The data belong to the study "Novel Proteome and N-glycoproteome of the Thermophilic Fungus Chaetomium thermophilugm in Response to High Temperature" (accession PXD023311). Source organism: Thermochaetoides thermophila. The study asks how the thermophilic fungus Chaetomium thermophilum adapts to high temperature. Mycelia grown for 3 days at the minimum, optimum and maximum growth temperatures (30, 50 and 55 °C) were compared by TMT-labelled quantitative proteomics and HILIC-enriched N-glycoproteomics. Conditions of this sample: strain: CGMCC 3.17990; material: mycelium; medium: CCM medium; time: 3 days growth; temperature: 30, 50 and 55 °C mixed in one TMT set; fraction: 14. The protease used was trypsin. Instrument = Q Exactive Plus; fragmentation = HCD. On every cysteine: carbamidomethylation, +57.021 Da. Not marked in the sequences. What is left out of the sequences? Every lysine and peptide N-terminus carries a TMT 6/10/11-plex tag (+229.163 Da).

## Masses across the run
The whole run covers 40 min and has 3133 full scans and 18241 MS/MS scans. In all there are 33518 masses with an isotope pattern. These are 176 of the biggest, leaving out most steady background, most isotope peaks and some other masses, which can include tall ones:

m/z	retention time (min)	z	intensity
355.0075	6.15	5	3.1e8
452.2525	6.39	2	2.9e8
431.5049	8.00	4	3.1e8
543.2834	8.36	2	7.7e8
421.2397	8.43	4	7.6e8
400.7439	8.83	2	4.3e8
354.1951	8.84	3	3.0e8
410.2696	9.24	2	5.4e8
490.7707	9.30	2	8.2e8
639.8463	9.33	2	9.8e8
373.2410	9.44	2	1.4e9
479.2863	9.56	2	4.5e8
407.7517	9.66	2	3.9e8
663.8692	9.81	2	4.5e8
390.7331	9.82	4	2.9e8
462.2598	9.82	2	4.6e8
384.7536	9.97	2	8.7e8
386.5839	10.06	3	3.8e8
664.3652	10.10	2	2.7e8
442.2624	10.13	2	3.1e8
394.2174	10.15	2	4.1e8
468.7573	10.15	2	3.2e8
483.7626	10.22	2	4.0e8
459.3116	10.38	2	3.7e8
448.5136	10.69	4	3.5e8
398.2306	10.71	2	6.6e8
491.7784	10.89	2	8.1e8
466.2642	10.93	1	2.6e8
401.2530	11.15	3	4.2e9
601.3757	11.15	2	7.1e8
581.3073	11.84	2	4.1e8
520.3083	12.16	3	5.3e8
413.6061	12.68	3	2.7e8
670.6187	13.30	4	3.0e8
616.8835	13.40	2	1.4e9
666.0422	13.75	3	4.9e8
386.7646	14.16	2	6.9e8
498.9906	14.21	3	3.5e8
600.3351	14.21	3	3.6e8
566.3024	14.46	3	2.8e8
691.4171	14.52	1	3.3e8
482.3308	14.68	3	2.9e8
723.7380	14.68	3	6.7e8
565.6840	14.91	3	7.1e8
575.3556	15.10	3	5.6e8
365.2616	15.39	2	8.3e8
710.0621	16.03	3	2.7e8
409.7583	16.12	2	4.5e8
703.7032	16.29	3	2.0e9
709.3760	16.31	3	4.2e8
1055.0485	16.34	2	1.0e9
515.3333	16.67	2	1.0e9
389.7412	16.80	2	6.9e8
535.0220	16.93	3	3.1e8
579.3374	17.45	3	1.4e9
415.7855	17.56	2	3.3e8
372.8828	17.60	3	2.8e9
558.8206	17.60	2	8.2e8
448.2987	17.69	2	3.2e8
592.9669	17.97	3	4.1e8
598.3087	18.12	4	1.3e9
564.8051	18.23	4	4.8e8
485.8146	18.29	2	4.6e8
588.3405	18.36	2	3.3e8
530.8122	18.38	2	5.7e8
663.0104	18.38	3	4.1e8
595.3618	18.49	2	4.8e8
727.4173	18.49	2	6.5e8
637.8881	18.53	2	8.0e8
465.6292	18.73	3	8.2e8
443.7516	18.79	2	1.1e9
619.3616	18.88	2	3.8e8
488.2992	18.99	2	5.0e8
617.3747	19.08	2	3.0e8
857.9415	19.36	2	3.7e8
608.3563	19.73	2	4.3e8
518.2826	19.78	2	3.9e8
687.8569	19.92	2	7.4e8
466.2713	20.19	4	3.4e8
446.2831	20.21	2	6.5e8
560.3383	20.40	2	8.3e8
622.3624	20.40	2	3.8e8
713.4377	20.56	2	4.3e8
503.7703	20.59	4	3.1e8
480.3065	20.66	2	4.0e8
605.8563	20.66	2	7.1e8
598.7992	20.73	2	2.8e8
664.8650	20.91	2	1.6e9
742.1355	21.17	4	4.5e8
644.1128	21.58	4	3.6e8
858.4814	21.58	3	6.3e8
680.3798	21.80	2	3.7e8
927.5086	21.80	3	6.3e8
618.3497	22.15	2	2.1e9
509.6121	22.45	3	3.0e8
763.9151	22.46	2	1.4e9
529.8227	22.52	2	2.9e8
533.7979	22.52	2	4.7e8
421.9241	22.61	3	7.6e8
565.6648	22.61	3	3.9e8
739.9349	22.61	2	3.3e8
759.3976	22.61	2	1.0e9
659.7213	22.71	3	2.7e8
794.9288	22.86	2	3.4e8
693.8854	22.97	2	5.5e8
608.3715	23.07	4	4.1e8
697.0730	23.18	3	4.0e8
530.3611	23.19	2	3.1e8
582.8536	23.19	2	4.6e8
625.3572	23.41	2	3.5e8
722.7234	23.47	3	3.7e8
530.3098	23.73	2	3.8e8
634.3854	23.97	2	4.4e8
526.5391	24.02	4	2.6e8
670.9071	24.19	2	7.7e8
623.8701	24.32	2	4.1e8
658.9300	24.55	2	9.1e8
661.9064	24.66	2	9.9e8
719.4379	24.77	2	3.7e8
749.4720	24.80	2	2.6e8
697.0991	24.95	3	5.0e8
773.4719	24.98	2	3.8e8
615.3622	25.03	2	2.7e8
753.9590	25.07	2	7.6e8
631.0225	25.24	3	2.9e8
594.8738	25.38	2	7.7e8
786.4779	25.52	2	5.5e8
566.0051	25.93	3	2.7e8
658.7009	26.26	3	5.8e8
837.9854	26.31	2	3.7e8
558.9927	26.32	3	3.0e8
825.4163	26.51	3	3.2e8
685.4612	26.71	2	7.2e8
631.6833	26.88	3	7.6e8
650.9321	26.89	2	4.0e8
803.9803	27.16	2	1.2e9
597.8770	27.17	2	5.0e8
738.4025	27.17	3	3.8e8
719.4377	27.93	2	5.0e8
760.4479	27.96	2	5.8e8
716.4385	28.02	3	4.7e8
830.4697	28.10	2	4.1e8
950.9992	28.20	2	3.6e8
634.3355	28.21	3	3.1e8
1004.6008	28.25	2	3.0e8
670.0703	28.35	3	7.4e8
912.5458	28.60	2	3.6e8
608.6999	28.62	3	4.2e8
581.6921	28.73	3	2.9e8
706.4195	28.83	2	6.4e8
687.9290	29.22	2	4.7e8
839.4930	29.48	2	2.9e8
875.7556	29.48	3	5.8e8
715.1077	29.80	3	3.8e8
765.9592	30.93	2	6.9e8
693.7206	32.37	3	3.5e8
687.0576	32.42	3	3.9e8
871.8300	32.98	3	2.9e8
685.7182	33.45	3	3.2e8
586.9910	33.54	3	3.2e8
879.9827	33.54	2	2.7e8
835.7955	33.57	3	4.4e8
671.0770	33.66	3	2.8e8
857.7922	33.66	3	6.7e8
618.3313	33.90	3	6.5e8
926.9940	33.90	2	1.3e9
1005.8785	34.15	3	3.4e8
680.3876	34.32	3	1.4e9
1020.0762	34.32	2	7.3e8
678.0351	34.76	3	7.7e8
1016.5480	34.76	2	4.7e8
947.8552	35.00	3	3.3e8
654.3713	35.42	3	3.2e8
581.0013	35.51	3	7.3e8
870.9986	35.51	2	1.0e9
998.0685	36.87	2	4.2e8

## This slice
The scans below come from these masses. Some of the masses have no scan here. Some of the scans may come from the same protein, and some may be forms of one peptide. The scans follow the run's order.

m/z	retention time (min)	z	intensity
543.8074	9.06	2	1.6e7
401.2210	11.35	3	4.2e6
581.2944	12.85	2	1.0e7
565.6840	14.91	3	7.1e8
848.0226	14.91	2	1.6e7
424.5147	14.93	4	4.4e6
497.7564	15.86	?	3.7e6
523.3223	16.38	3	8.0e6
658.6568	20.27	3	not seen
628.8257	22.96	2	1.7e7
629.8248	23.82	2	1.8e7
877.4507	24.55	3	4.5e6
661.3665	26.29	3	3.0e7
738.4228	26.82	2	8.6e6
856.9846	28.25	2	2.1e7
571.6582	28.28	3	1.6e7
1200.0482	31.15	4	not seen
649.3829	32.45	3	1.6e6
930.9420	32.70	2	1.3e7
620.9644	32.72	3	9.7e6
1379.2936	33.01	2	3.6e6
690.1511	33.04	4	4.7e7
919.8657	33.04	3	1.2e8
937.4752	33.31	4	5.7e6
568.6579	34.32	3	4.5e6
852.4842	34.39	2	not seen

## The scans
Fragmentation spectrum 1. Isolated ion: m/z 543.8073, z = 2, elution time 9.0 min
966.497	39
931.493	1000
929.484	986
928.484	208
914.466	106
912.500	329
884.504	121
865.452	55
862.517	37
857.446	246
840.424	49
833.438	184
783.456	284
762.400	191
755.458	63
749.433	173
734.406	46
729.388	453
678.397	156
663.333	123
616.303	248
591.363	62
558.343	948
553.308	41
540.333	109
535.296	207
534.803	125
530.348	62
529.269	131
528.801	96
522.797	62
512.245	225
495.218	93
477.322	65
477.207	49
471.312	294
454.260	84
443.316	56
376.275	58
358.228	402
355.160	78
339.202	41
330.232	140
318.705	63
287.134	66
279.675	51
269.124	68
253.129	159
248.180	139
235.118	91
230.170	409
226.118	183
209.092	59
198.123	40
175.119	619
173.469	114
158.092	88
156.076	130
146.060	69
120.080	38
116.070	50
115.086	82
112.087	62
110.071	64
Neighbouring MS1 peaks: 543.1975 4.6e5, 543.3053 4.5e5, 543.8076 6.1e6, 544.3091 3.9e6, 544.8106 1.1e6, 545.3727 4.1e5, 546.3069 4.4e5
Identified fragments:
- Imm-R-NH3, 112.09
- y(1)-NH3, 158.09
- y(1), 175.12
- int. PQ-CO, 198.12
- int. PQ, 226.12
- tag ion, 230.17
- y(2)-NH3, 287.13
- a(1), 330.23
- int. PQE, 355.16
- b(1), 358.23
- a(2), 443.32
- b(2), 471.31
- y(4)-NH3, 512.25
- y(4), 529.27
- a(3), 530.35
- precursor-H2O²⁺, 534.80
- precursor-NH3²⁺, 535.30
- b(3)-H2O, 540.33
- b(3), 558.34
- y(5), 616.30
- y(6), 729.39
- a(5), 755.46
- b(5), 783.46
- a(6), 884.50
- b(6), 912.50
Peptide call: QLSPQER
Estimated probability: 99%
Other possibilities: none close
Protein: 26S proteasome regulatory subunit rpn9-like protein (CTHT_0048730, G0SB34, Chaetomium thermophilum)

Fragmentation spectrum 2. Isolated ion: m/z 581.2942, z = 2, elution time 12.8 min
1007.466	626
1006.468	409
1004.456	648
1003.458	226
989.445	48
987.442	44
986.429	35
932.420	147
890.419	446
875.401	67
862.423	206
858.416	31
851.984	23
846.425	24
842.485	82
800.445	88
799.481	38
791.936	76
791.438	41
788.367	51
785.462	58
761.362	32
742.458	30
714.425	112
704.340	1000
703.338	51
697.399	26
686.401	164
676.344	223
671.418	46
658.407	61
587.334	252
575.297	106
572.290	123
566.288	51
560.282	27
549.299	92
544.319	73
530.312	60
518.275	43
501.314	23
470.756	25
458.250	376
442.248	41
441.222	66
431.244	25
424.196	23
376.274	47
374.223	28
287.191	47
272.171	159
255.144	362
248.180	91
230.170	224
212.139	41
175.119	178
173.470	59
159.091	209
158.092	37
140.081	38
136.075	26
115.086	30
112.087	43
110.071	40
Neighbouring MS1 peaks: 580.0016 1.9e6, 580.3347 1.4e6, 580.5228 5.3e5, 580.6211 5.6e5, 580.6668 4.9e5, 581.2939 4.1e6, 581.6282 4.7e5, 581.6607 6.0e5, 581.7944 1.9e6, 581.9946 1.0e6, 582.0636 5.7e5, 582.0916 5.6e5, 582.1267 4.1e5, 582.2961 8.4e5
Identified fragments:
- Imm-R-NH3, 112.09
- y(1)-NH3, 158.09
- Imm-W, 159.09
- y(1), 175.12
- tag ion, 230.17
- y(2)-NH3, 255.14
- y(2), 272.17
- b(1), 287.19
- b(2), 374.22
- b(3), 431.24
- y(3)-NH3, 441.22
- y(3), 458.25
- b(4), 518.28
- precursor-H2O²⁺, 572.29
- b(5), 575.30
- a(6), 676.34
- b(6), 704.34
- y(7), 788.37
- a(7), 862.42
- y(8), 875.40
- b(7), 890.42
Peptide call: GSGSGEWPR
Estimated probability: 99%
Other possibilities: none close
Protein: GYF domain-containing protein (CTHT_0064880, G0SG34, Chaetomium thermophilum)

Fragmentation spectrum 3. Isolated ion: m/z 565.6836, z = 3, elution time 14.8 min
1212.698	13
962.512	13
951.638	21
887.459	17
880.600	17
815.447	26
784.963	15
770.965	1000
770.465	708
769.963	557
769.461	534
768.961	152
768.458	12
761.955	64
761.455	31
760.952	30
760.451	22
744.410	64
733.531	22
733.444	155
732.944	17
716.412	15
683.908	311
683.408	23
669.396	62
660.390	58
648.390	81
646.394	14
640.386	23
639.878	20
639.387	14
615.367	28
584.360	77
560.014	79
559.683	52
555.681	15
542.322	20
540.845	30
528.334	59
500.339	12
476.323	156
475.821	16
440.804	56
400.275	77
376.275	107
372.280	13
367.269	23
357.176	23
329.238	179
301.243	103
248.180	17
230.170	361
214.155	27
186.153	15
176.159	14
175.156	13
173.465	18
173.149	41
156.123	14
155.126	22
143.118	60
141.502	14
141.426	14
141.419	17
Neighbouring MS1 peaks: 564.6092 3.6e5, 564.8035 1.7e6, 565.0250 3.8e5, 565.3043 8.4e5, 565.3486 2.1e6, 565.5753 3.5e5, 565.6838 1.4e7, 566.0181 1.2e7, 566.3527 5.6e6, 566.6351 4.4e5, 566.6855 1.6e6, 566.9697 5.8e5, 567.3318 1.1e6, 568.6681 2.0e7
Identified fragments:
- tag ion, 230.17
- a(1), 301.24
- b(1), 329.24
- y(2)²⁺, 367.27
- a(2), 372.28
- y(1), 376.28
- b(2), 400.28
- y(3)²⁺, 440.80
- y(4)²⁺, 476.32
- a(3), 500.34
- b(3), 528.33
- y(5)²⁺, 540.85
- precursor-H2O³⁺, 559.68
- precursor-NH3³⁺, 560.01
- y(6)²⁺, 584.36
- b(4), 615.37
- y(7)-H2O²⁺, 639.39
- y(7)-NH3²⁺, 639.88
- y(7)-NH3²⁺ 13C, 640.39
- y(7)²⁺, 648.39
- b(8)²⁺, 660.39
- y(8)²⁺, 683.91
- a(5), 716.41
- y(2), 733.53
- b(5), 744.41
- b(6), 815.45
- y(3), 880.60
- y(4), 951.64
- b(7), 962.51
Peptide call: VAQSEAFKK
Estimated probability: 99%
Other possibilities: none close
Protein: Putative fatty acid binding protein (CTHT_0038410, G0S8K5, Chaetomium thermophilum)

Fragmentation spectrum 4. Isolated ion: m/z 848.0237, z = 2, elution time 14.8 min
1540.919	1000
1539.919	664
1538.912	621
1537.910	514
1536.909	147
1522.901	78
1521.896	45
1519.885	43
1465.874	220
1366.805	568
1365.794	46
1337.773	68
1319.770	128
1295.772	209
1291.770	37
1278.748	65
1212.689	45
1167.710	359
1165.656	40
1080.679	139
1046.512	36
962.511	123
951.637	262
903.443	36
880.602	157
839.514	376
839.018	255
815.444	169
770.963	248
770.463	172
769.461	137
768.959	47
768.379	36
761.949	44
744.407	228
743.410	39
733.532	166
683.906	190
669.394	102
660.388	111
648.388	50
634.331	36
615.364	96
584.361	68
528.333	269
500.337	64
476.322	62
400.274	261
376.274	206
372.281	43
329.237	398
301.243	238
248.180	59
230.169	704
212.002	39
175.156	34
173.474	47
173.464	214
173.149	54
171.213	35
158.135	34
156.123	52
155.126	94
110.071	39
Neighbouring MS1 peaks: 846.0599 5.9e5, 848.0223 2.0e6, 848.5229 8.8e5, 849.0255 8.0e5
The same neutral mass as scan 3, at another charge and at about the same time. The peaks in common include scan 3's y(1), y(2), y(3), y(4), y(4)²⁺, y(6)²⁺, y(7)²⁺ and y(8)²⁺.
Identified fragments:
- tag ion, 230.17
- a(1), 301.24
- b(1), 329.24
- a(2), 372.28
- y(1), 376.27
- b(2), 400.27
- y(4)²⁺, 476.32
- a(3), 500.34
- b(3), 528.33
- y(6)²⁺, 584.36
- b(4), 615.36
- y(7)²⁺, 648.39
- b(8)²⁺, 660.39
- y(8)²⁺, 683.91
- y(2), 733.53
- b(5), 744.41
- b(6), 815.44
- precursor-H2O²⁺, 839.02
- precursor-NH3²⁺, 839.51
- y(3), 880.60
- y(4), 951.64
- b(7), 962.51
- y(5), 1080.68
- y(6), 1167.71
- y(7)-NH3, 1278.75
- a(8), 1291.77
- y(7), 1295.77
- b(8), 1319.77
- y(8), 1366.81
Peptide call: VAQSEAFKK
Estimated probability: 99%
Other possibilities: none close
Protein: Putative fatty acid binding protein (CTHT_0038410, G0S8K5, Chaetomium thermophilum)

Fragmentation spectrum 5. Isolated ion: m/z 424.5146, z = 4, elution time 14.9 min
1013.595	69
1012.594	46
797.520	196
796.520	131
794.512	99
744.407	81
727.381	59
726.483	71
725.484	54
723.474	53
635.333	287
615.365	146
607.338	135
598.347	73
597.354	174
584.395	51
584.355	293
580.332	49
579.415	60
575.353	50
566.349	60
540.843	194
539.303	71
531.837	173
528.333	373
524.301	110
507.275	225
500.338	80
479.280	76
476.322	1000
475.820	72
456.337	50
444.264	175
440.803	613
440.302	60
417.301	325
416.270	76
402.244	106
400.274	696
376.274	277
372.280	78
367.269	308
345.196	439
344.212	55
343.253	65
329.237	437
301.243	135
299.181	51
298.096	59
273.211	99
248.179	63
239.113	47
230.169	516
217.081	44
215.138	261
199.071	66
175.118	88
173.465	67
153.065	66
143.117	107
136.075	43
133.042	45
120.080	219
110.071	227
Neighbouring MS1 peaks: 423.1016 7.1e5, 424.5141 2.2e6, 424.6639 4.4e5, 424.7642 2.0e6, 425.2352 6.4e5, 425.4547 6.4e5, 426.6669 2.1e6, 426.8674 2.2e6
Same neutral mass as scan 3, in a different charge state and at about the same time. Recurring here: scan 3's b(4), b(5), y(1), y(2)²⁺, y(3)²⁺, y(4)²⁺, y(5)²⁺ and y(6)²⁺.
Identified fragments:
- Imm-F, 120.08
- int. SE-H2O, 199.07
- int. SE, 217.08
- tag ion, 230.17
- a(1), 301.24
- b(1), 329.24
- y(2)²⁺, 367.27
- a(2), 372.28
- y(1), 376.27
- b(2), 400.27
- y(3)²⁺, 440.80
- y(4)²⁺, 476.32
- a(3), 500.34
- b(3), 528.33
- y(5)-H2O²⁺, 531.84
- y(5)²⁺, 540.84
- y(6)-H2O²⁺, 575.35
- y(6)²⁺, 584.36
- b(4)-H2O, 597.35
- b(4), 615.37
- b(5)-NH3, 727.38
- b(5), 744.41
Peptide call: VAQSEAFKK
Estimated probability: 99%
Other possibilities: none close
Protein: Putative fatty acid binding protein (CTHT_0038410, G0S8K5, Chaetomium thermophilum)

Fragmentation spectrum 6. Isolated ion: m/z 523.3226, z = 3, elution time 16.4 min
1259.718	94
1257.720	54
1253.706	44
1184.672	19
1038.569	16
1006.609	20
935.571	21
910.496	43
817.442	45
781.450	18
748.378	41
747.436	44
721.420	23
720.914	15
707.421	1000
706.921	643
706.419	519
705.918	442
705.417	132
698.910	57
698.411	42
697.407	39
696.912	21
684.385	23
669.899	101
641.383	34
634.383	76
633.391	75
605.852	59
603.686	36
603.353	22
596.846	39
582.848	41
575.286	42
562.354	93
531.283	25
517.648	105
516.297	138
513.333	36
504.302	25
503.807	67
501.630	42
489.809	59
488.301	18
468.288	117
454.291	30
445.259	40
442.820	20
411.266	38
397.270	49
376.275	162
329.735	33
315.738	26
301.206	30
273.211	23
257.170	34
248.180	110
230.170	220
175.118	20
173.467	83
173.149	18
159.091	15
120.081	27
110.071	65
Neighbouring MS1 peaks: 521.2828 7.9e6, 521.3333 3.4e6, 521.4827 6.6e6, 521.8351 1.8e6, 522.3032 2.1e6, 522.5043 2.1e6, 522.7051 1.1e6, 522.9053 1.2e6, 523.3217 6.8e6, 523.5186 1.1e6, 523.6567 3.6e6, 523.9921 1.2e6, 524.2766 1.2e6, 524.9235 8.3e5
Identified fragments:
- Imm-W, 159.09
- tag ion, 230.17
- a(1), 273.21
- b(1), 301.21
- b(2)²⁺, 329.74
- y(1), 376.28
- b(3)²⁺, 411.27
- b(4)²⁺, 468.29
- b(5)²⁺, 503.81
- precursor-NH3³⁺, 517.65
- y(2), 562.35
- b(6)²⁺, 596.85
- y(3), 633.39
- y(6)²⁺, 634.38
- y(4), 747.44
- y(5), 910.50
- b(4), 935.57
- b(5), 1006.61
Peptide call: AKYNAWK
Estimated probability: 99%
Other possibilities: none close
Protein: Putative fatty acid binding protein (CTHT_0038410, G0S8K5, Chaetomium thermophilum)

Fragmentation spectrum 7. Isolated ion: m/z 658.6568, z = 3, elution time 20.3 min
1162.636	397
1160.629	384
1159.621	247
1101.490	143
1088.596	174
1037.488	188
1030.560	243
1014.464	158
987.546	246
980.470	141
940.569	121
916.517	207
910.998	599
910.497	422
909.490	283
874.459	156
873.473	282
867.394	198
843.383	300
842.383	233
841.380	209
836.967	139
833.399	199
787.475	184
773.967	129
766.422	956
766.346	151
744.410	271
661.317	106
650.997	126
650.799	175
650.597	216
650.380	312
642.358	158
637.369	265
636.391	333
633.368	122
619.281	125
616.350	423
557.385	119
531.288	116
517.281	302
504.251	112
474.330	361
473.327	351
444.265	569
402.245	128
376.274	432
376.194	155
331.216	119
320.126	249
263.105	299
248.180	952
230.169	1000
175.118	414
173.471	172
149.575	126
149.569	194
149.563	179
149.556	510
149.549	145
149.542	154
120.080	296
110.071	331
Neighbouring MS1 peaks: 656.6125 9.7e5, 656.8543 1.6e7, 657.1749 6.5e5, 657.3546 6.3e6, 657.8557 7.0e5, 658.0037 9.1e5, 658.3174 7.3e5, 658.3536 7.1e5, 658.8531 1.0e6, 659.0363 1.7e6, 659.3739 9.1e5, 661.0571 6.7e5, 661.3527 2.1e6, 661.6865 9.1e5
Identified fragments:
- Imm-F, 120.08
- y(1), 175.12
- tag ion, 230.17
- y(4), 504.25
- b(3), 517.28
- b(4), 616.35
- y(5), 619.28
- b(5), 744.41
- y(6), 766.35
- y(7), 867.39
- y(8), 1014.46
- y(9), 1101.49
Peptide call: DATVQQSFTFDNTNR as its M+1 isotope
Estimated probability: 90%
Other possibilities: none close
Protein: P68 RBP/TagC-like beta-propeller domain-containing protein (CTHT_0065190, G0SG64, Chaetomium thermophilum)

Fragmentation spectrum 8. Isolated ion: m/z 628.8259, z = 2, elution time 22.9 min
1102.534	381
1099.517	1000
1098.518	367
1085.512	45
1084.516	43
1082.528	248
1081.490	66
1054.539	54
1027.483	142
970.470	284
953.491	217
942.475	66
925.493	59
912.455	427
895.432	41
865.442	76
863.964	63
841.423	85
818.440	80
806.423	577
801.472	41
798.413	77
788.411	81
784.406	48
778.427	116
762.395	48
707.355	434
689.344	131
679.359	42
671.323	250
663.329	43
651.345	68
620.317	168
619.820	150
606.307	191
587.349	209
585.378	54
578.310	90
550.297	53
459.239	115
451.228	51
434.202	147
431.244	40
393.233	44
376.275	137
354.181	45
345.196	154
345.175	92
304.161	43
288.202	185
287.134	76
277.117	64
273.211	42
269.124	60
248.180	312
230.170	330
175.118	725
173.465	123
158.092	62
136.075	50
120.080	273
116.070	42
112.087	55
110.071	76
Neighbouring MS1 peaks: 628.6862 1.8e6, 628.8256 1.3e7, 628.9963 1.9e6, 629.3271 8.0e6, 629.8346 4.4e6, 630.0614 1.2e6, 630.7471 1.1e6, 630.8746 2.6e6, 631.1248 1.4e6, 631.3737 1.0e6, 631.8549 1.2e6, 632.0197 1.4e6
Identified fragments:
- Imm-R-NH3, 112.09
- Imm-F, 120.08
- y(1)-NH3, 158.09
- y(1), 175.12
- tag ion, 230.17
- int. FE, 277.12
- y(2)-NH3, 287.13
- y(2), 304.16
- b(1), 345.20
- a(2), 431.24
- y(3)-NH3, 434.20
- y(3), 451.23
- b(2), 459.24
- y(4), 550.30
- a(3), 578.31
- b(3), 606.31
- precursor-H2O²⁺, 619.82
- precursor-NH3²⁺, 620.32
- y(5), 651.35
- a(4), 679.36
- b(4)-H2O, 689.34
- b(4), 707.36
- a(5), 778.43
- b(5)-H2O, 788.41
- y(6), 798.41
- b(5), 806.42
- y(7)-NH3, 895.43
- y(7), 912.46
- a(6), 925.49
- b(6), 953.49
- a(7), 1054.54
- b(7), 1082.53
Peptide call: DNFTVFER
Estimated probability: 99%
Other possibilities: none close
Protein: Uncharacterized protein (CTHT_0019620, G0S346, Chaetomium thermophilum)
Another precursor seems to contribute: YYDLGEIR, 2+, precursor 629.34. Ions: y(2) 288.20, y(5) 587.35, b(3) 671.32, b(4) 784.41, b(5) 841.42, y(7) 865.44, b(6) 970.47

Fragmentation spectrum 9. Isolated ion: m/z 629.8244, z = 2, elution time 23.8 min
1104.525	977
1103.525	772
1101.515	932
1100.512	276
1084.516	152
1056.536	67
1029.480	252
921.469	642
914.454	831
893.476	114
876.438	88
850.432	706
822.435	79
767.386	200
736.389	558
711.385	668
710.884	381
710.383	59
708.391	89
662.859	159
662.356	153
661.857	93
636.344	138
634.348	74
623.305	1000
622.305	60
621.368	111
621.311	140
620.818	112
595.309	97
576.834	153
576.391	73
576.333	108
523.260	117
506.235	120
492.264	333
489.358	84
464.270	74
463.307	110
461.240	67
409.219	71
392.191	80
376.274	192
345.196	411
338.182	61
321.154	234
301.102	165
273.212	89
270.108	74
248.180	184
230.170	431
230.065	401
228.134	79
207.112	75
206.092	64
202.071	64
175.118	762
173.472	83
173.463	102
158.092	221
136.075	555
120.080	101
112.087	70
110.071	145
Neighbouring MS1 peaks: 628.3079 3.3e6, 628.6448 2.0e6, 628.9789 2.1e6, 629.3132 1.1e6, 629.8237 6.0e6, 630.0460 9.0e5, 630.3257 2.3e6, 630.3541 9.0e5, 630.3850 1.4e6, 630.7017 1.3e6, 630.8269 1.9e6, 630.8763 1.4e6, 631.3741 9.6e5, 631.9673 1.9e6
Identified fragments:
- Imm-R-NH3, 112.09
- Imm-F, 120.08
- Imm-Y, 136.08
- y(1)-NH3, 158.09
- y(1), 175.12
- int. IN, 228.13
- tag ion, 230.17
- y(2)-NH3, 321.15
- y(2), 338.18
- b(1), 345.20
- y(3)-NH3, 392.19
- y(3), 409.22
- a(2), 464.27
- b(2), 492.26
- y(4)-NH3, 506.24
- y(4), 523.26
- a(3), 595.31
- precursor-H2O²⁺, 620.82
- precursor-NH3²⁺, 621.31
- b(3), 623.31
- y(5), 636.34
- a(4), 708.39
- b(4), 736.39
- y(6), 767.39
- a(5), 822.44
- b(5), 850.43
- a(6), 893.48
- y(7), 914.45
- b(6), 921.47
Peptide call: DFMINAYR
Estimated probability: 99%
Other possibilities: none close
Protein: Uncharacterized protein (CTHT_0034160, G0S647, Chaetomium thermophilum)

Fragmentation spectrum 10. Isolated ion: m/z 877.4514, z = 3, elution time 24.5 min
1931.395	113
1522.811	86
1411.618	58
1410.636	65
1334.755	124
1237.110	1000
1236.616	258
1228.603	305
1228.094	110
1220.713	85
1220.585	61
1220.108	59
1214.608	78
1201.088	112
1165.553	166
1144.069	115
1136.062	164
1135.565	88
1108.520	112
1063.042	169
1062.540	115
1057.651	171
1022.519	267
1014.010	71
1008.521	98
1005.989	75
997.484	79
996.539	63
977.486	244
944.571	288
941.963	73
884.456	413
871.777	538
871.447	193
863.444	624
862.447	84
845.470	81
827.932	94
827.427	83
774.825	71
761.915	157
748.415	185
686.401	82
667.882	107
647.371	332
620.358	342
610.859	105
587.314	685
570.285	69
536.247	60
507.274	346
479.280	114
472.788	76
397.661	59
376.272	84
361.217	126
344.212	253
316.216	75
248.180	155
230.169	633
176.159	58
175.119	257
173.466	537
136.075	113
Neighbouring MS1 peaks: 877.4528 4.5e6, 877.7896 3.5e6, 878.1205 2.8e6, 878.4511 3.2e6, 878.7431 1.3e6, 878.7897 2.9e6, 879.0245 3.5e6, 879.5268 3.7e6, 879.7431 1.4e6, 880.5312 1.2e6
Identified fragments:
- Imm-Y, 136.08
- y(1), 175.12
- tag ion, 230.17
- a(1), 316.22
- b(1), 344.21
- y(3), 361.22
- y(6)²⁺, 472.79
- a(2), 479.28
- b(2), 507.27
- y(5)-NH3, 570.29
- y(5), 587.31
- y(8)²⁺, 610.86
- b(3), 620.36
- y(9)²⁺, 667.88
- b(4), 748.42
- y(11)²⁺, 761.92
- y(12)²⁺, 827.43
- y(12)²⁺ 13C, 827.93
- b(5), 863.44
- precursor-H2O³⁺, 871.45
- precursor-NH3³⁺, 871.78
- y(13)²⁺, 884.46
- y(14)²⁺, 941.96
- y(6), 944.57
- b(6), 977.49
- y(15)-NH3²⁺, 997.48
- y(15)²⁺, 1005.99
- b(13)-NH3²⁺, 1014.01
- b(13)²⁺, 1022.52
- y(7), 1057.65
- y(16)²⁺, 1062.54
- y(16)²⁺ 13C, 1063.04
- b(7), 1108.52
- b(15)²⁺, 1135.57
- b(15)²⁺ 13C, 1136.06
- y(17)²⁺, 1144.07
- b(8), 1165.55
- b(17)-NH3²⁺, 1220.11
- y(8), 1220.71
- b(17)²⁺, 1228.60
- y(9), 1334.76
- b(10), 1410.64
- y(11), 1522.81
Peptide call: NYLQDNMGMNYIKPEVSR
Estimated probability: 99%
Other possibilities: none close
Protein: Uncharacterized protein (CTHT_0019620, G0S346, Chaetomium thermophilum)

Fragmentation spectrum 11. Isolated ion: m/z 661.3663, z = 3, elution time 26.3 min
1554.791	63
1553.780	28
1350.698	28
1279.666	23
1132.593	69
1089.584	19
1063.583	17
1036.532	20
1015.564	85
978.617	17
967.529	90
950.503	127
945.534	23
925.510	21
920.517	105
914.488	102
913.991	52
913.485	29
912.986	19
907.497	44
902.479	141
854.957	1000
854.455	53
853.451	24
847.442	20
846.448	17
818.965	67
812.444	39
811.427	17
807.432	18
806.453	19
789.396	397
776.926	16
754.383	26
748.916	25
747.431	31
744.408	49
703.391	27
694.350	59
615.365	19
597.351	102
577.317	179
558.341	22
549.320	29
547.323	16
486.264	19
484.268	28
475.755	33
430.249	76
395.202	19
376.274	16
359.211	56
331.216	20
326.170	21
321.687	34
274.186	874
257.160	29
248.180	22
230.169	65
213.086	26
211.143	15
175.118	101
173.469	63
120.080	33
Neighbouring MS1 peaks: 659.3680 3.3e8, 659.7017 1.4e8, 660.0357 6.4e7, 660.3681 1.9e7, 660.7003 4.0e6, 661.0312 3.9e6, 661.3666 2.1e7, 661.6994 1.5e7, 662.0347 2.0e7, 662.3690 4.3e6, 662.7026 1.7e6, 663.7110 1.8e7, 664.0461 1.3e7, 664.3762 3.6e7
Identified fragments:
- Imm-F, 120.08
- y(1), 175.12
- tag ion, 230.17
- y(5), 547.32
- b(3), 558.34
- b(4)-H2O, 597.35
- b(4), 615.37
- b(5), 744.41
- y(7), 747.43
- y(9), 945.53
- y(11), 1089.58
- b(9), 1132.59
Peptide call: SLQGEFSGPTSITASLR as its M+2 isotope
Estimated probability: 70%
Other possibilities: anything else, probability 30%
Protein: Uncharacterized protein (CTHT_0014760, G0S1T6, Chaetomium thermophilum), if the peptide is right

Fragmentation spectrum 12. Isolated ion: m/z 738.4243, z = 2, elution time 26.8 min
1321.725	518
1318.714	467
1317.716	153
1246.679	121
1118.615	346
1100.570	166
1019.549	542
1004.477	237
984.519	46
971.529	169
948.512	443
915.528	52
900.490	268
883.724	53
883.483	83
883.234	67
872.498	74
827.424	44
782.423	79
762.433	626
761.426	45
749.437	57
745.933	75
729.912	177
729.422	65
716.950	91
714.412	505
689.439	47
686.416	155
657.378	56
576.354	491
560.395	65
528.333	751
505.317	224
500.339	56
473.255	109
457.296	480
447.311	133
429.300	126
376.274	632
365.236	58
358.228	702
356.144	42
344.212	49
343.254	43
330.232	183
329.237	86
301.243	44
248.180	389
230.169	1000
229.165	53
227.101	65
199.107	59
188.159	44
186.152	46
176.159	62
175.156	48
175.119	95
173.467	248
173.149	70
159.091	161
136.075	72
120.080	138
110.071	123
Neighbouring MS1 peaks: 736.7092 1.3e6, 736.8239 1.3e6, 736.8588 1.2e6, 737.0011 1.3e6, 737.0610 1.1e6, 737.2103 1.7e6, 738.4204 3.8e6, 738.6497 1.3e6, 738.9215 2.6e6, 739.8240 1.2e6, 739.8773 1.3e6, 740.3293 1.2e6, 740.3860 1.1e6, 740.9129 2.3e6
Identified fragments:
- Imm-W, 159.09
- tag ion, 230.17
- a(1), 330.23
- b(1), 358.23
- y(1), 376.27
- a(2), 429.30
- b(2), 457.30
- a(3), 500.34
- y(2), 505.32
- b(3), 528.33
- y(3), 576.35
- a(4), 686.42
- b(4), 714.41
- precursor-H2O²⁺, 729.42
- precursor-NH3²⁺, 729.91
- y(4), 762.43
- a(5), 872.50
- b(5), 900.49
- y(5), 948.51
- b(6), 971.53
- y(6), 1019.55
- b(7), 1100.57
- y(7), 1118.62
Peptide call: QVAWWAEK
Estimated probability: 99%
Other possibilities: none close
Protein: Uncharacterized protein (CTHT_0014760, G0S1T6, Chaetomium thermophilum)

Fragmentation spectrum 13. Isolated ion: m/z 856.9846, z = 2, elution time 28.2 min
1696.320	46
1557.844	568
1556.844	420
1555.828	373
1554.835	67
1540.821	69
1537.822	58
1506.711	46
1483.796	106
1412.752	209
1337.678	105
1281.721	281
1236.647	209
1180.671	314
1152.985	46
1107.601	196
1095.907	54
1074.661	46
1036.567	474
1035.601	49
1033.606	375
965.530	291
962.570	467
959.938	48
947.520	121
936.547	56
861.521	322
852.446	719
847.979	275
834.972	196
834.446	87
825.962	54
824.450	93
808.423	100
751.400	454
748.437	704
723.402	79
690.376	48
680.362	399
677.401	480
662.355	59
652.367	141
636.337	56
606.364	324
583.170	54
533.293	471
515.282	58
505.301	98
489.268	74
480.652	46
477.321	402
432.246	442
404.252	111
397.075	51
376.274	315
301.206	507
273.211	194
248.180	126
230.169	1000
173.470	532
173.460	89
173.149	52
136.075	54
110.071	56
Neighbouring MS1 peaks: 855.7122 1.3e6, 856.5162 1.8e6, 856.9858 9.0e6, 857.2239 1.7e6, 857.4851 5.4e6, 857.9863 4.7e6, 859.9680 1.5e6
Identified fragments:
- tag ion, 230.17
- a(1), 273.21
- b(1), 301.21
- y(1), 376.27
- a(2), 404.25
- b(2), 432.25
- y(2), 477.32
- a(3), 505.30
- b(3)-H2O, 515.28
- b(3), 533.29
- y(3), 606.36
- a(4), 652.37
- b(4)-H2O, 662.36
- y(4), 677.40
- b(4), 680.36
- a(5), 723.40
- y(5), 748.44
- b(5), 751.40
- a(6), 824.45
- precursor-H2O²⁺, 847.98
- b(6), 852.45
- y(6), 861.52
- b(7)-H2O, 947.52
- y(7), 962.57
- b(7), 965.53
- y(8), 1033.61
- b(8), 1036.57
- b(9), 1107.60
- y(9), 1180.67
- b(10), 1236.65
- y(10), 1281.72
- y(11), 1412.75
Peptide call: AMTFATIAAETK
Estimated probability: 99%
Other possibilities: none close
Protein: 26S proteasome regulatory subunit rpn9-like protein (CTHT_0048730, G0SB34, Chaetomium thermophilum)

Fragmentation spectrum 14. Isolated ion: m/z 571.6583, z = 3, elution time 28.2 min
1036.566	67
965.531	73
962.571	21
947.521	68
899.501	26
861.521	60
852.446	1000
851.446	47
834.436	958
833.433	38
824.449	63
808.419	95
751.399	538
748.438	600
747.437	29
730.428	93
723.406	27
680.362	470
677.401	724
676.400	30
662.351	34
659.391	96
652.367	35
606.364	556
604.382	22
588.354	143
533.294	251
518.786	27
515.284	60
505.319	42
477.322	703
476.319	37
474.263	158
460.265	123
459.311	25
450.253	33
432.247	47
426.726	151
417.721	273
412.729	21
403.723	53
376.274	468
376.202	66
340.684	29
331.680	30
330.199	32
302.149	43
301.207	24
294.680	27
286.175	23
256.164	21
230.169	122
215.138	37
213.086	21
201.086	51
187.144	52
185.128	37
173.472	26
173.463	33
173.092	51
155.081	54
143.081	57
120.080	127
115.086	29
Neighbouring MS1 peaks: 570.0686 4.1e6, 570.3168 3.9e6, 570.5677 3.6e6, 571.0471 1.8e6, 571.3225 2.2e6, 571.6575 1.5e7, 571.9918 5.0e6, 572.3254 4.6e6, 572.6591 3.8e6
Same neutral mass as scan 13, in a different charge state and at about the same time. Shared peaks include scan 13's b(8), y(1), y(2), y(3), y(4), y(5), y(6) and y(7).
Identified fragments:
- int. AA-CO, 115.09
- Imm-F, 120.08
- int. AA, 143.08
- int. AT-H2O, 155.08
- int. AT, 173.09
- int. IA, 185.13
- int. TI-CO, 187.14
- int. AE, 201.09
- int. TI, 215.14
- tag ion, 230.17
- int. IAA, 256.16
- int. ATI, 286.18
- y(3)-H2O²⁺, 294.68
- b(1), 301.21
- y(4)-H2O²⁺, 330.20
- y(1), 376.27
- b(2), 432.25
- y(2)-H2O, 459.31
- y(2), 477.32
- b(3)-H2O, 515.28
- b(3), 533.29
- y(3)-H2O, 588.35
- y(3), 606.36
- a(4), 652.37
- y(4)-H2O, 659.39
- b(4)-H2O, 662.35
- y(4), 677.40
- b(4), 680.36
- a(5), 723.41
- y(5)-H2O, 730.43
- y(5), 748.44
- b(5), 751.40
- a(6), 824.45
- b(6)-H2O, 834.44
- b(6), 852.45
- y(6), 861.52
- b(7)-H2O, 947.52
- y(7), 962.57
- b(7), 965.53
- b(8), 1036.57
Peptide call: AMTFATIAAETK
Estimated probability: 99%
Other possibilities: none close
Protein: 26S proteasome regulatory subunit rpn9-like protein (CTHT_0048730, G0SB34, Chaetomium thermophilum)

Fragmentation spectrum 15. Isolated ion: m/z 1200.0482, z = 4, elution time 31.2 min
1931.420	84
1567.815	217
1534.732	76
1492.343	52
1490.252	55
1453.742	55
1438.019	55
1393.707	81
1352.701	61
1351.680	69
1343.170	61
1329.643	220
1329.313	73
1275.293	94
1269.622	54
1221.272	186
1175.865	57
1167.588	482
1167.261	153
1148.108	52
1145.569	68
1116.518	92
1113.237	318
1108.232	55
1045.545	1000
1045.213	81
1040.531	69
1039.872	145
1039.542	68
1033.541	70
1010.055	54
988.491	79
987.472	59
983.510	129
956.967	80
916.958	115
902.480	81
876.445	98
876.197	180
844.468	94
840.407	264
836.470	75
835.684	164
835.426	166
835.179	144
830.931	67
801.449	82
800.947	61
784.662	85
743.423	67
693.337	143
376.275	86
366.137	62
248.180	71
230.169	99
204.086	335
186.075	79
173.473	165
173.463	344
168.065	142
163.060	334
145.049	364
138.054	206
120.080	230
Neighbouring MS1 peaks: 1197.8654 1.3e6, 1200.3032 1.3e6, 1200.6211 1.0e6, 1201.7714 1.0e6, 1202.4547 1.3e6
Identified fragments: -
Peptide call: none found

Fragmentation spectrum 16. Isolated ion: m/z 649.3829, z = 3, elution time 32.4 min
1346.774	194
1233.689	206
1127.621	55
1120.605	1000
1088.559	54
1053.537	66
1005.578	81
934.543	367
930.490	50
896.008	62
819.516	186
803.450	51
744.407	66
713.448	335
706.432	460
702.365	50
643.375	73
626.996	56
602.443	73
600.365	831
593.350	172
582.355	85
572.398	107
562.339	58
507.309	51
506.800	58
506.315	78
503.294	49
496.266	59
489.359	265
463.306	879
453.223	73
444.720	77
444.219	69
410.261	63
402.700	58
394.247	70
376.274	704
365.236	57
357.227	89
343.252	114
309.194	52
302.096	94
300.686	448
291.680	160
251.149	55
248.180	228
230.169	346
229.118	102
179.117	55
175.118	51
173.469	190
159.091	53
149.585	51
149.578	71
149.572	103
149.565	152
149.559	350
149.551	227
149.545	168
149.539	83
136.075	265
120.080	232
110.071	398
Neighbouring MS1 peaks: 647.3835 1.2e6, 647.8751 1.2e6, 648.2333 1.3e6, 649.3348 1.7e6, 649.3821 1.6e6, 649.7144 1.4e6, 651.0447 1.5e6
Identified fragments:
- Imm-H, 110.07
- Imm-Y, 136.08
- int. LD, 229.12
- tag ion, 230.17
- int. LH, 251.15
- y(3)-H2O²⁺, 291.68
- y(3)²⁺, 300.69
- int. DAD, 302.10
- b(1), 343.25
- y(4)²⁺, 357.23
- y(1), 376.27
- y(2), 463.31
- b(2), 506.32
- y(7)²⁺, 506.80
- y(3)-H2O, 582.36
- b(3), 593.35
- y(3), 600.37
- precursor-H2O³⁺, 643.38
- b(4), 706.43
- y(4), 713.45
- b(5), 819.52
- b(6), 934.54
- b(7), 1005.58
- b(8), 1120.61
- y(8), 1127.62
- b(9), 1233.69
- b(10), 1346.77
Peptide call: LYSLLDADILHSK
Estimated probability: 99%
Other possibilities: none close
Protein: CCAAT-binding factor domain-containing protein (CTHT_0003370, G0RZL4, Chaetomium thermophilum)

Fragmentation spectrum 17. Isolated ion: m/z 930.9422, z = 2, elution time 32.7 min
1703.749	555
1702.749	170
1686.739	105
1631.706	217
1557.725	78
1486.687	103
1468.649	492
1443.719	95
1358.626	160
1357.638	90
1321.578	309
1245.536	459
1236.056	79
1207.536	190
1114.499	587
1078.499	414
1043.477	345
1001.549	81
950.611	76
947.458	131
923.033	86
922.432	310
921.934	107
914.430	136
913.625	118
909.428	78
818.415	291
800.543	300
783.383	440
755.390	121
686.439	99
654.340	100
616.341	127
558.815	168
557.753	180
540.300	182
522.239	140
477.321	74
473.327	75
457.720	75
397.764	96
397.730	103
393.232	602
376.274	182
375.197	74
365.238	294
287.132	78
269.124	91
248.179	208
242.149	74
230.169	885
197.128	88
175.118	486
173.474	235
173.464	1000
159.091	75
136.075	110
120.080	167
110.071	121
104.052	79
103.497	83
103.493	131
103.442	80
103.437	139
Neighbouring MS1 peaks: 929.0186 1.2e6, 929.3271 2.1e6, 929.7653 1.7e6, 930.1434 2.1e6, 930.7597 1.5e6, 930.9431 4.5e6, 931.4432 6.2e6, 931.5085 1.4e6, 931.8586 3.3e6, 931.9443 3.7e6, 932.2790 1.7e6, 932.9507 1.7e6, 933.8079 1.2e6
Identified fragments:
- Imm-M, 104.05
- Imm-F, 120.08
- Imm-Y, 136.08
- y(1), 175.12
- tag ion, 230.17
- int. LQ, 242.15
- y(2)-NH3, 287.13
- a(1), 365.24
- y(3), 375.20
- b(1), 393.23
- b(2), 540.30
- y(5), 616.34
- b(3), 654.34
- a(4), 755.39
- b(4), 783.38
- y(7), 818.42
- b(5), 914.43
- precursor-H2O²⁺, 921.93
- precursor-NH3²⁺, 922.43
- y(8), 947.46
- b(6), 1043.48
- y(9), 1078.50
- b(7), 1114.50
- y(10), 1207.54
- b(8), 1245.54
- y(11), 1321.58
- b(9), 1358.63
- y(12), 1468.65
- b(10), 1486.69
- b(11), 1557.73
Peptide call: YFNEMEAMLQAER
Estimated probability: 99%
Other possibilities: none close
Protein: Uncharacterized protein (CTHT_0034160, G0S647, Chaetomium thermophilum)

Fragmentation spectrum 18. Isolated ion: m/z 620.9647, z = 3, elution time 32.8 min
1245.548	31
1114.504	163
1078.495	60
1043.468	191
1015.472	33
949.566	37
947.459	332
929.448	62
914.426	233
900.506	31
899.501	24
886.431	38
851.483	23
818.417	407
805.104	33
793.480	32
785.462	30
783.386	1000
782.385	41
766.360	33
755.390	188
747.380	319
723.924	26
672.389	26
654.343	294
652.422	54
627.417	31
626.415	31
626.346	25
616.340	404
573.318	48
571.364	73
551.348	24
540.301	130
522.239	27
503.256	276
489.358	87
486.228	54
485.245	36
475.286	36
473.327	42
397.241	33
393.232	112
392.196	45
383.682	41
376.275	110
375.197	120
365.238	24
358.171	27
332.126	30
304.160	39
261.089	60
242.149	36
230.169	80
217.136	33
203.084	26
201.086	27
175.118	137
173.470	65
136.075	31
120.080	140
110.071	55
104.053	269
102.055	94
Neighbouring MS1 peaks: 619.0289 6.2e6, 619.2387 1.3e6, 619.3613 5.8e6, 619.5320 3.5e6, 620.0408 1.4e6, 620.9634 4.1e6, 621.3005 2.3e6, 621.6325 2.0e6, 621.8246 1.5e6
The same neutral mass as scan 17, at another charge and at about the same time. Recurring here: scan 17's b(7), b(8), y(1), y(3), y(5), y(7), y(8) and y(9).
Identified fragments:
- Imm-E, 102.06
- Imm-M, 104.05
- Imm-F, 120.08
- Imm-Y, 136.08
- y(1), 175.12
- int. EA, 201.09
- int. AM, 203.08
- tag ion, 230.17
- int. LQ, 242.15
- int. EM, 261.09
- y(2), 304.16
- int. MEA, 332.13
- y(3)-NH3, 358.17
- a(1), 365.24
- y(3), 375.20
- b(1), 393.23
- y(4)-H2O, 485.25
- y(4)-NH3, 486.23
- y(4), 503.26
- b(2), 540.30
- y(5), 616.34
- a(3), 626.35
- b(3), 654.34
- y(6), 747.38
- a(4), 755.39
- b(4)-NH3, 766.36
- b(4), 783.39
- y(7), 818.42
- a(5), 886.43
- b(5), 914.43
- y(8)-H2O, 929.45
- y(8), 947.46
- a(6), 1015.47
- b(6), 1043.47
- y(9), 1078.50
- b(7), 1114.50
- b(8), 1245.55
Peptide call: YFNEMEAMLQAER
Estimated probability: 99%
Other possibilities: none close
Protein: Uncharacterized protein (CTHT_0034160, G0S647, Chaetomium thermophilum)

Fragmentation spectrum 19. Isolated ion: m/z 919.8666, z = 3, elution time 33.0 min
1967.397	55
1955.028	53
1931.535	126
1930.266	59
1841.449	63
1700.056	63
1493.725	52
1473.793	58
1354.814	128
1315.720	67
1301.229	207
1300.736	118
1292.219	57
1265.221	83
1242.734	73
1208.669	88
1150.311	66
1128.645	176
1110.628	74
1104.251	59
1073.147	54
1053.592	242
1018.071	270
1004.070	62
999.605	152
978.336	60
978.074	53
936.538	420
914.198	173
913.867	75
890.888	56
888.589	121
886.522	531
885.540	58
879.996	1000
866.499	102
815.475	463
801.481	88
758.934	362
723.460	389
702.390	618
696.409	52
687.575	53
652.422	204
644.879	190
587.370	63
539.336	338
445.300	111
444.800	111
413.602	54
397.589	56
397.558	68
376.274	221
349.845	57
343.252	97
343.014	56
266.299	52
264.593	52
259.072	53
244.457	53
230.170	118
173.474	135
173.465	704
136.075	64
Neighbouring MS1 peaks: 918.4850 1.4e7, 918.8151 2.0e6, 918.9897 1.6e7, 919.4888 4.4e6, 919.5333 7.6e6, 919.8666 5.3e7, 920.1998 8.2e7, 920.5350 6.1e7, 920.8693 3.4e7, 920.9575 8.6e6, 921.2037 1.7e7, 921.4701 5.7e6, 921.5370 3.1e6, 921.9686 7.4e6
Identified fragments:
- Imm-Y, 136.08
- tag ion, 230.17
- b(1), 343.25
- y(1), 376.27
- b(4)²⁺, 444.80
- b(4)²⁺ 13C, 445.30
- y(2), 539.34
- b(7)²⁺, 587.37
- b(8)²⁺, 644.88
- y(3), 652.42
- b(9)²⁺, 702.39
- y(4), 723.46
- b(10)²⁺, 758.93
- b(11)²⁺, 815.48
- b(12)²⁺, 880.00
- y(5), 886.52
- b(4), 888.59
- precursor-H2O³⁺, 913.87
- precursor-NH3³⁺, 914.20
- b(13)²⁺, 936.54
- y(6), 999.61
- b(14)²⁺, 1018.07
- b(15)²⁺, 1053.59
- y(7)-H2O, 1110.63
- y(7), 1128.65
- y(9), 1354.81
Peptide call: LTSKPSTDDLLEIYALYK
Estimated probability: 99%
Other possibilities: none close
Protein: Putative fatty acid binding protein (CTHT_0038410, G0S8K5, Chaetomium thermophilum)

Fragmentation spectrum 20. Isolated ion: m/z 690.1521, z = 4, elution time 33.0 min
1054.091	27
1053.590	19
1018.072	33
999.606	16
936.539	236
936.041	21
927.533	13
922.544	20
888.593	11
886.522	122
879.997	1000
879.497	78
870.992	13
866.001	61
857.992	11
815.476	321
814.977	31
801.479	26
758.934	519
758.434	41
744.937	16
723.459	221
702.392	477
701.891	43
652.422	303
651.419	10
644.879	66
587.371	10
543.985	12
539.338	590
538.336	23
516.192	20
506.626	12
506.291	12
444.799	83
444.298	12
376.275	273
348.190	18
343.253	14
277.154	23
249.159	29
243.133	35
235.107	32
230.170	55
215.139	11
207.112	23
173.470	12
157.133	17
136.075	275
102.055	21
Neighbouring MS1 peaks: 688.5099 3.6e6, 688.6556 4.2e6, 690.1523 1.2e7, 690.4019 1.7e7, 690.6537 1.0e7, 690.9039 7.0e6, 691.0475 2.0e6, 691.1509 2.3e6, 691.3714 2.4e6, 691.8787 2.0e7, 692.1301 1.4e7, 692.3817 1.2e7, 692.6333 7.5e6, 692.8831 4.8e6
The same neutral mass as scan 19, in a different charge state and at about the same time. The peaks in common include scan 19's b(14)²⁺, b(15)²⁺, y(1), y(2), y(3), y(4), y(5) and y(6).
Identified fragments:
- Imm-E, 102.06
- Imm-Y, 136.08
- int. YA-CO, 207.11
- int. LE-CO, 215.14
- tag ion, 230.17
- int. YA, 235.11
- int. LE, 243.13
- int. IY-CO, 249.16
- int. IY, 277.15
- b(1), 343.25
- int. IYA, 348.19
- y(1), 376.28
- b(2), 444.30
- b(4)²⁺, 444.80
- int. PSTDD, 516.19
- y(2), 539.34
- b(7)²⁺, 587.37
- b(8)²⁺, 644.88
- y(3), 652.42
- b(9)²⁺, 702.39
- y(4), 723.46
- b(10)²⁺, 758.93
- b(11)²⁺, 815.48
- b(12)-H2O²⁺, 870.99
- b(12)²⁺, 880.00
- y(5), 886.52
- b(4), 888.59
- b(13)-H2O²⁺, 927.53
- b(13)²⁺, 936.54
- y(6), 999.61
- b(14)²⁺, 1018.07
- b(15)²⁺, 1053.59
- b(15)²⁺ 13C, 1054.09
Peptide call: LTSKPSTDDLLEIYALYK
Estimated probability: 99%
Other possibilities: none close
Protein: Putative fatty acid binding protein (CTHT_0038410, G0S8K5, Chaetomium thermophilum)

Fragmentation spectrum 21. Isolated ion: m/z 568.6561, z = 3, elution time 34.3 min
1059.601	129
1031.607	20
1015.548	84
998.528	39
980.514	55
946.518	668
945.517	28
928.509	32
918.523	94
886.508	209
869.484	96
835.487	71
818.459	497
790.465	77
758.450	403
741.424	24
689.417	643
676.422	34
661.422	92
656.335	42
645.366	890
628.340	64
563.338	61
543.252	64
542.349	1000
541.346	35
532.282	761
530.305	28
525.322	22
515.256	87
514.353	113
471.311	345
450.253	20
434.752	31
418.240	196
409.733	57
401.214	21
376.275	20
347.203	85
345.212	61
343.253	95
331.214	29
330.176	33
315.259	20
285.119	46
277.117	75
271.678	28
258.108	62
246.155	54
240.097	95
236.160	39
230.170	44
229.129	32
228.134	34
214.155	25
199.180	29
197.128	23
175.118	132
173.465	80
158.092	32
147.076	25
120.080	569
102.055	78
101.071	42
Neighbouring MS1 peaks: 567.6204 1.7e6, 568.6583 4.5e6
Identified fragments:
- Imm-Q, 101.07
- Imm-E, 102.06
- Imm-F, 120.08
- y(1)-NH3, 158.09
- y(1), 175.12
- int. LN, 228.13
- y(2)-NH3, 229.13
- tag ion, 230.17
- int. EQ-H2O, 240.10
- y(2), 246.16
- int. EQ, 258.11
- int. FE, 277.12
- a(1), 315.26
- y(3)-NH3, 330.18
- b(1), 343.25
- y(3), 347.20
- y(4)-NH3, 401.21
- y(4), 418.24
- y(8)-H2O²⁺, 434.75
- b(2), 471.31
- a(3), 514.35
- y(5)-NH3, 515.26
- b(3)-NH3, 525.32
- y(5), 532.28
- b(3), 542.35
- y(6)-NH3, 628.34
- y(6), 645.37
- a(4), 661.42
- b(4), 689.42
- y(7)-NH3, 741.42
- y(7), 758.45
- a(5), 790.47
- b(5), 818.46
- y(8)-NH3, 869.48
- y(8), 886.51
- a(6), 918.52
- b(6)-H2O, 928.51
- b(6), 946.52
- y(9)-NH3, 998.53
- y(9), 1015.55
- a(7), 1031.61
- b(7), 1059.60
Peptide call: LQAFEQLLNATAR
Estimated probability: 99%
Other possibilities: none close
Protein: BHLH domain-containing protein (CTHT_0040640, G0SA14, Chaetomium thermophilum)

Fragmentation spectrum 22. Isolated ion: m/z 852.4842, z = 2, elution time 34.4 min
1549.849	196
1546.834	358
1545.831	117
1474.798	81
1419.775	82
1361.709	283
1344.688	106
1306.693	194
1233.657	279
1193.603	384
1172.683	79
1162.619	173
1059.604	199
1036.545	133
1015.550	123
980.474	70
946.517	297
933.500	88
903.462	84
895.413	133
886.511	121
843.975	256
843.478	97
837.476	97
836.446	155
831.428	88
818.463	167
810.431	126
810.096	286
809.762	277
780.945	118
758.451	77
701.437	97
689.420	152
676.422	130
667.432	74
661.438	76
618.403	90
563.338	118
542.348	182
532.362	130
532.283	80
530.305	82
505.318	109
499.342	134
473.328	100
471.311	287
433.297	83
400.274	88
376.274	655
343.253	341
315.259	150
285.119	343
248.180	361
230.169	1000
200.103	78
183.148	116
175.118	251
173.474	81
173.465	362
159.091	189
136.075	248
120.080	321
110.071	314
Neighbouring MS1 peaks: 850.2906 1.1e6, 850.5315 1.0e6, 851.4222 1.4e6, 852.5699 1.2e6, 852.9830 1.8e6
The same neutral mass as scan 21, at another charge and at about the same time. Shared peaks include that scan's b(5), b(6), b(7), y(1), y(5), y(7), y(8) and y(9).
Identified fragments:
- Imm-F, 120.08
- y(1), 175.12
- tag ion, 230.17
- a(1), 315.26
- b(1), 343.25
- b(2), 471.31
- y(5), 532.28
- b(3), 542.35
- b(4), 689.42
- y(7), 758.45
- b(5), 818.46
- precursor-H2O²⁺, 843.48
- precursor-NH3²⁺, 843.98
- y(8), 886.51
- b(6), 946.52
- y(9), 1015.55
- b(7), 1059.60
- y(10), 1162.62
- b(8), 1172.68
- y(11), 1233.66
- y(12)-NH3, 1344.69
- y(12), 1361.71
Peptide call: LQAFEQLLNATAR
Estimated probability: 99%
Other possibilities: none close
Protein: BHLH domain-containing protein (CTHT_0040640, G0SA14, Chaetomium thermophilum)

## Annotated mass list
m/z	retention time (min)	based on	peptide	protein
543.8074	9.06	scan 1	QLSPQER	26S proteasome regulatory subunit rpn9-like protein (G0SB34)
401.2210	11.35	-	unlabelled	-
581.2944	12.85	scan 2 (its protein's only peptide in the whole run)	GSGSGEWPR	GYF domain-containing protein (G0SG34) (rests on one peptide)
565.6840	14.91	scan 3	VAQSEAFKK	Putative fatty acid binding protein (G0S8K5)
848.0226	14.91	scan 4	VAQSEAFKK	Putative fatty acid binding protein (G0S8K5)
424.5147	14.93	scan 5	VAQSEAFKK	Putative fatty acid binding protein (G0S8K5)
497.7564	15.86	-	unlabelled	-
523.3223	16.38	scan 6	AKYNAWK	Putative fatty acid binding protein (G0S8K5)
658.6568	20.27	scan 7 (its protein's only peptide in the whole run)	DATVQQSFTFDNTNR as its M+1 isotope	P68 RBP/TagC-like beta-propeller domain-containing protein (G0SG64) (rests on one peptide)
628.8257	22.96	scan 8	DNFTVFER	Uncharacterized protein (G0S346)
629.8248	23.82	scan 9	DFMINAYR	Uncharacterized protein (G0S647)
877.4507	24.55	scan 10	NYLQDNMGMNYIKPEVSR	Uncharacterized protein (G0S346)
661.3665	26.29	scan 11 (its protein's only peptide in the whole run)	SLQGEFSGPTSITASLR as its M+2 isotope (uncertain)	Uncharacterized protein (G0S1T6), if the peptide is right (rests on one peptide)
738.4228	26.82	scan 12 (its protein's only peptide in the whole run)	QVAWWAEK	Uncharacterized protein (G0S1T6) (rests on one peptide)
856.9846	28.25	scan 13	AMTFATIAAETK	26S proteasome regulatory subunit rpn9-like protein (G0SB34)
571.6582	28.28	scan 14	AMTFATIAAETK	26S proteasome regulatory subunit rpn9-like protein (G0SB34)
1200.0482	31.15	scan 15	unlabelled	-
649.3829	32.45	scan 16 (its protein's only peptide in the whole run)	LYSLLDADILHSK	CCAAT-binding factor domain-containing protein (G0RZL4) (rests on one peptide)
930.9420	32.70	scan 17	YFNEMEAMLQAER	Uncharacterized protein (G0S647)
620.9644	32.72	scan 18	YFNEMEAMLQAER	Uncharacterized protein (G0S647)
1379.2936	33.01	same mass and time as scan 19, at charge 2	LTSKPSTDDLLEIYALYK	Putative fatty acid binding protein (G0S8K5)
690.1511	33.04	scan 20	LTSKPSTDDLLEIYALYK	Putative fatty acid binding protein (G0S8K5)
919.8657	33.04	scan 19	LTSKPSTDDLLEIYALYK	Putative fatty acid binding protein (G0S8K5)
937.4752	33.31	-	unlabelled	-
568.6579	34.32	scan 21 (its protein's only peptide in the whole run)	LQAFEQLLNATAR	BHLH domain-containing protein (G0SA14) (rests on one peptide)
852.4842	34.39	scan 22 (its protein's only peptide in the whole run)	LQAFEQLLNATAR	BHLH domain-containing protein (G0SA14) (rests on one peptide)

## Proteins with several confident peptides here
- Scans 1, 13 and 14: 2 peptides of 26S proteasome regulatory subunit rpn9-like protein (CTHT_0048730, G0SB34, Chaetomium thermophilum). These scans cover residues 189-195 and 293-304 of its 380 residues.
- Scans 3, 4, 5, 6, 19 and 20: 3 peptides of Putative fatty acid binding protein (CTHT_0038410, G0S8K5, Chaetomium thermophilum). These scans cover residues 2-10, 18-35 and 57-63 of its 104 residues.
- Scans 8 and 10: 2 peptides of Uncharacterized protein (CTHT_0019620, G0S346, Chaetomium thermophilum). These scans cover residues 355-372 and 441-448 of its 569 residues.
- Scans 9, 17 and 18: 2 peptides of Uncharacterized protein (CTHT_0034160, G0S647, Chaetomium thermophilum). These scans cover residues 160-167 and 590-602 of its 686 residues.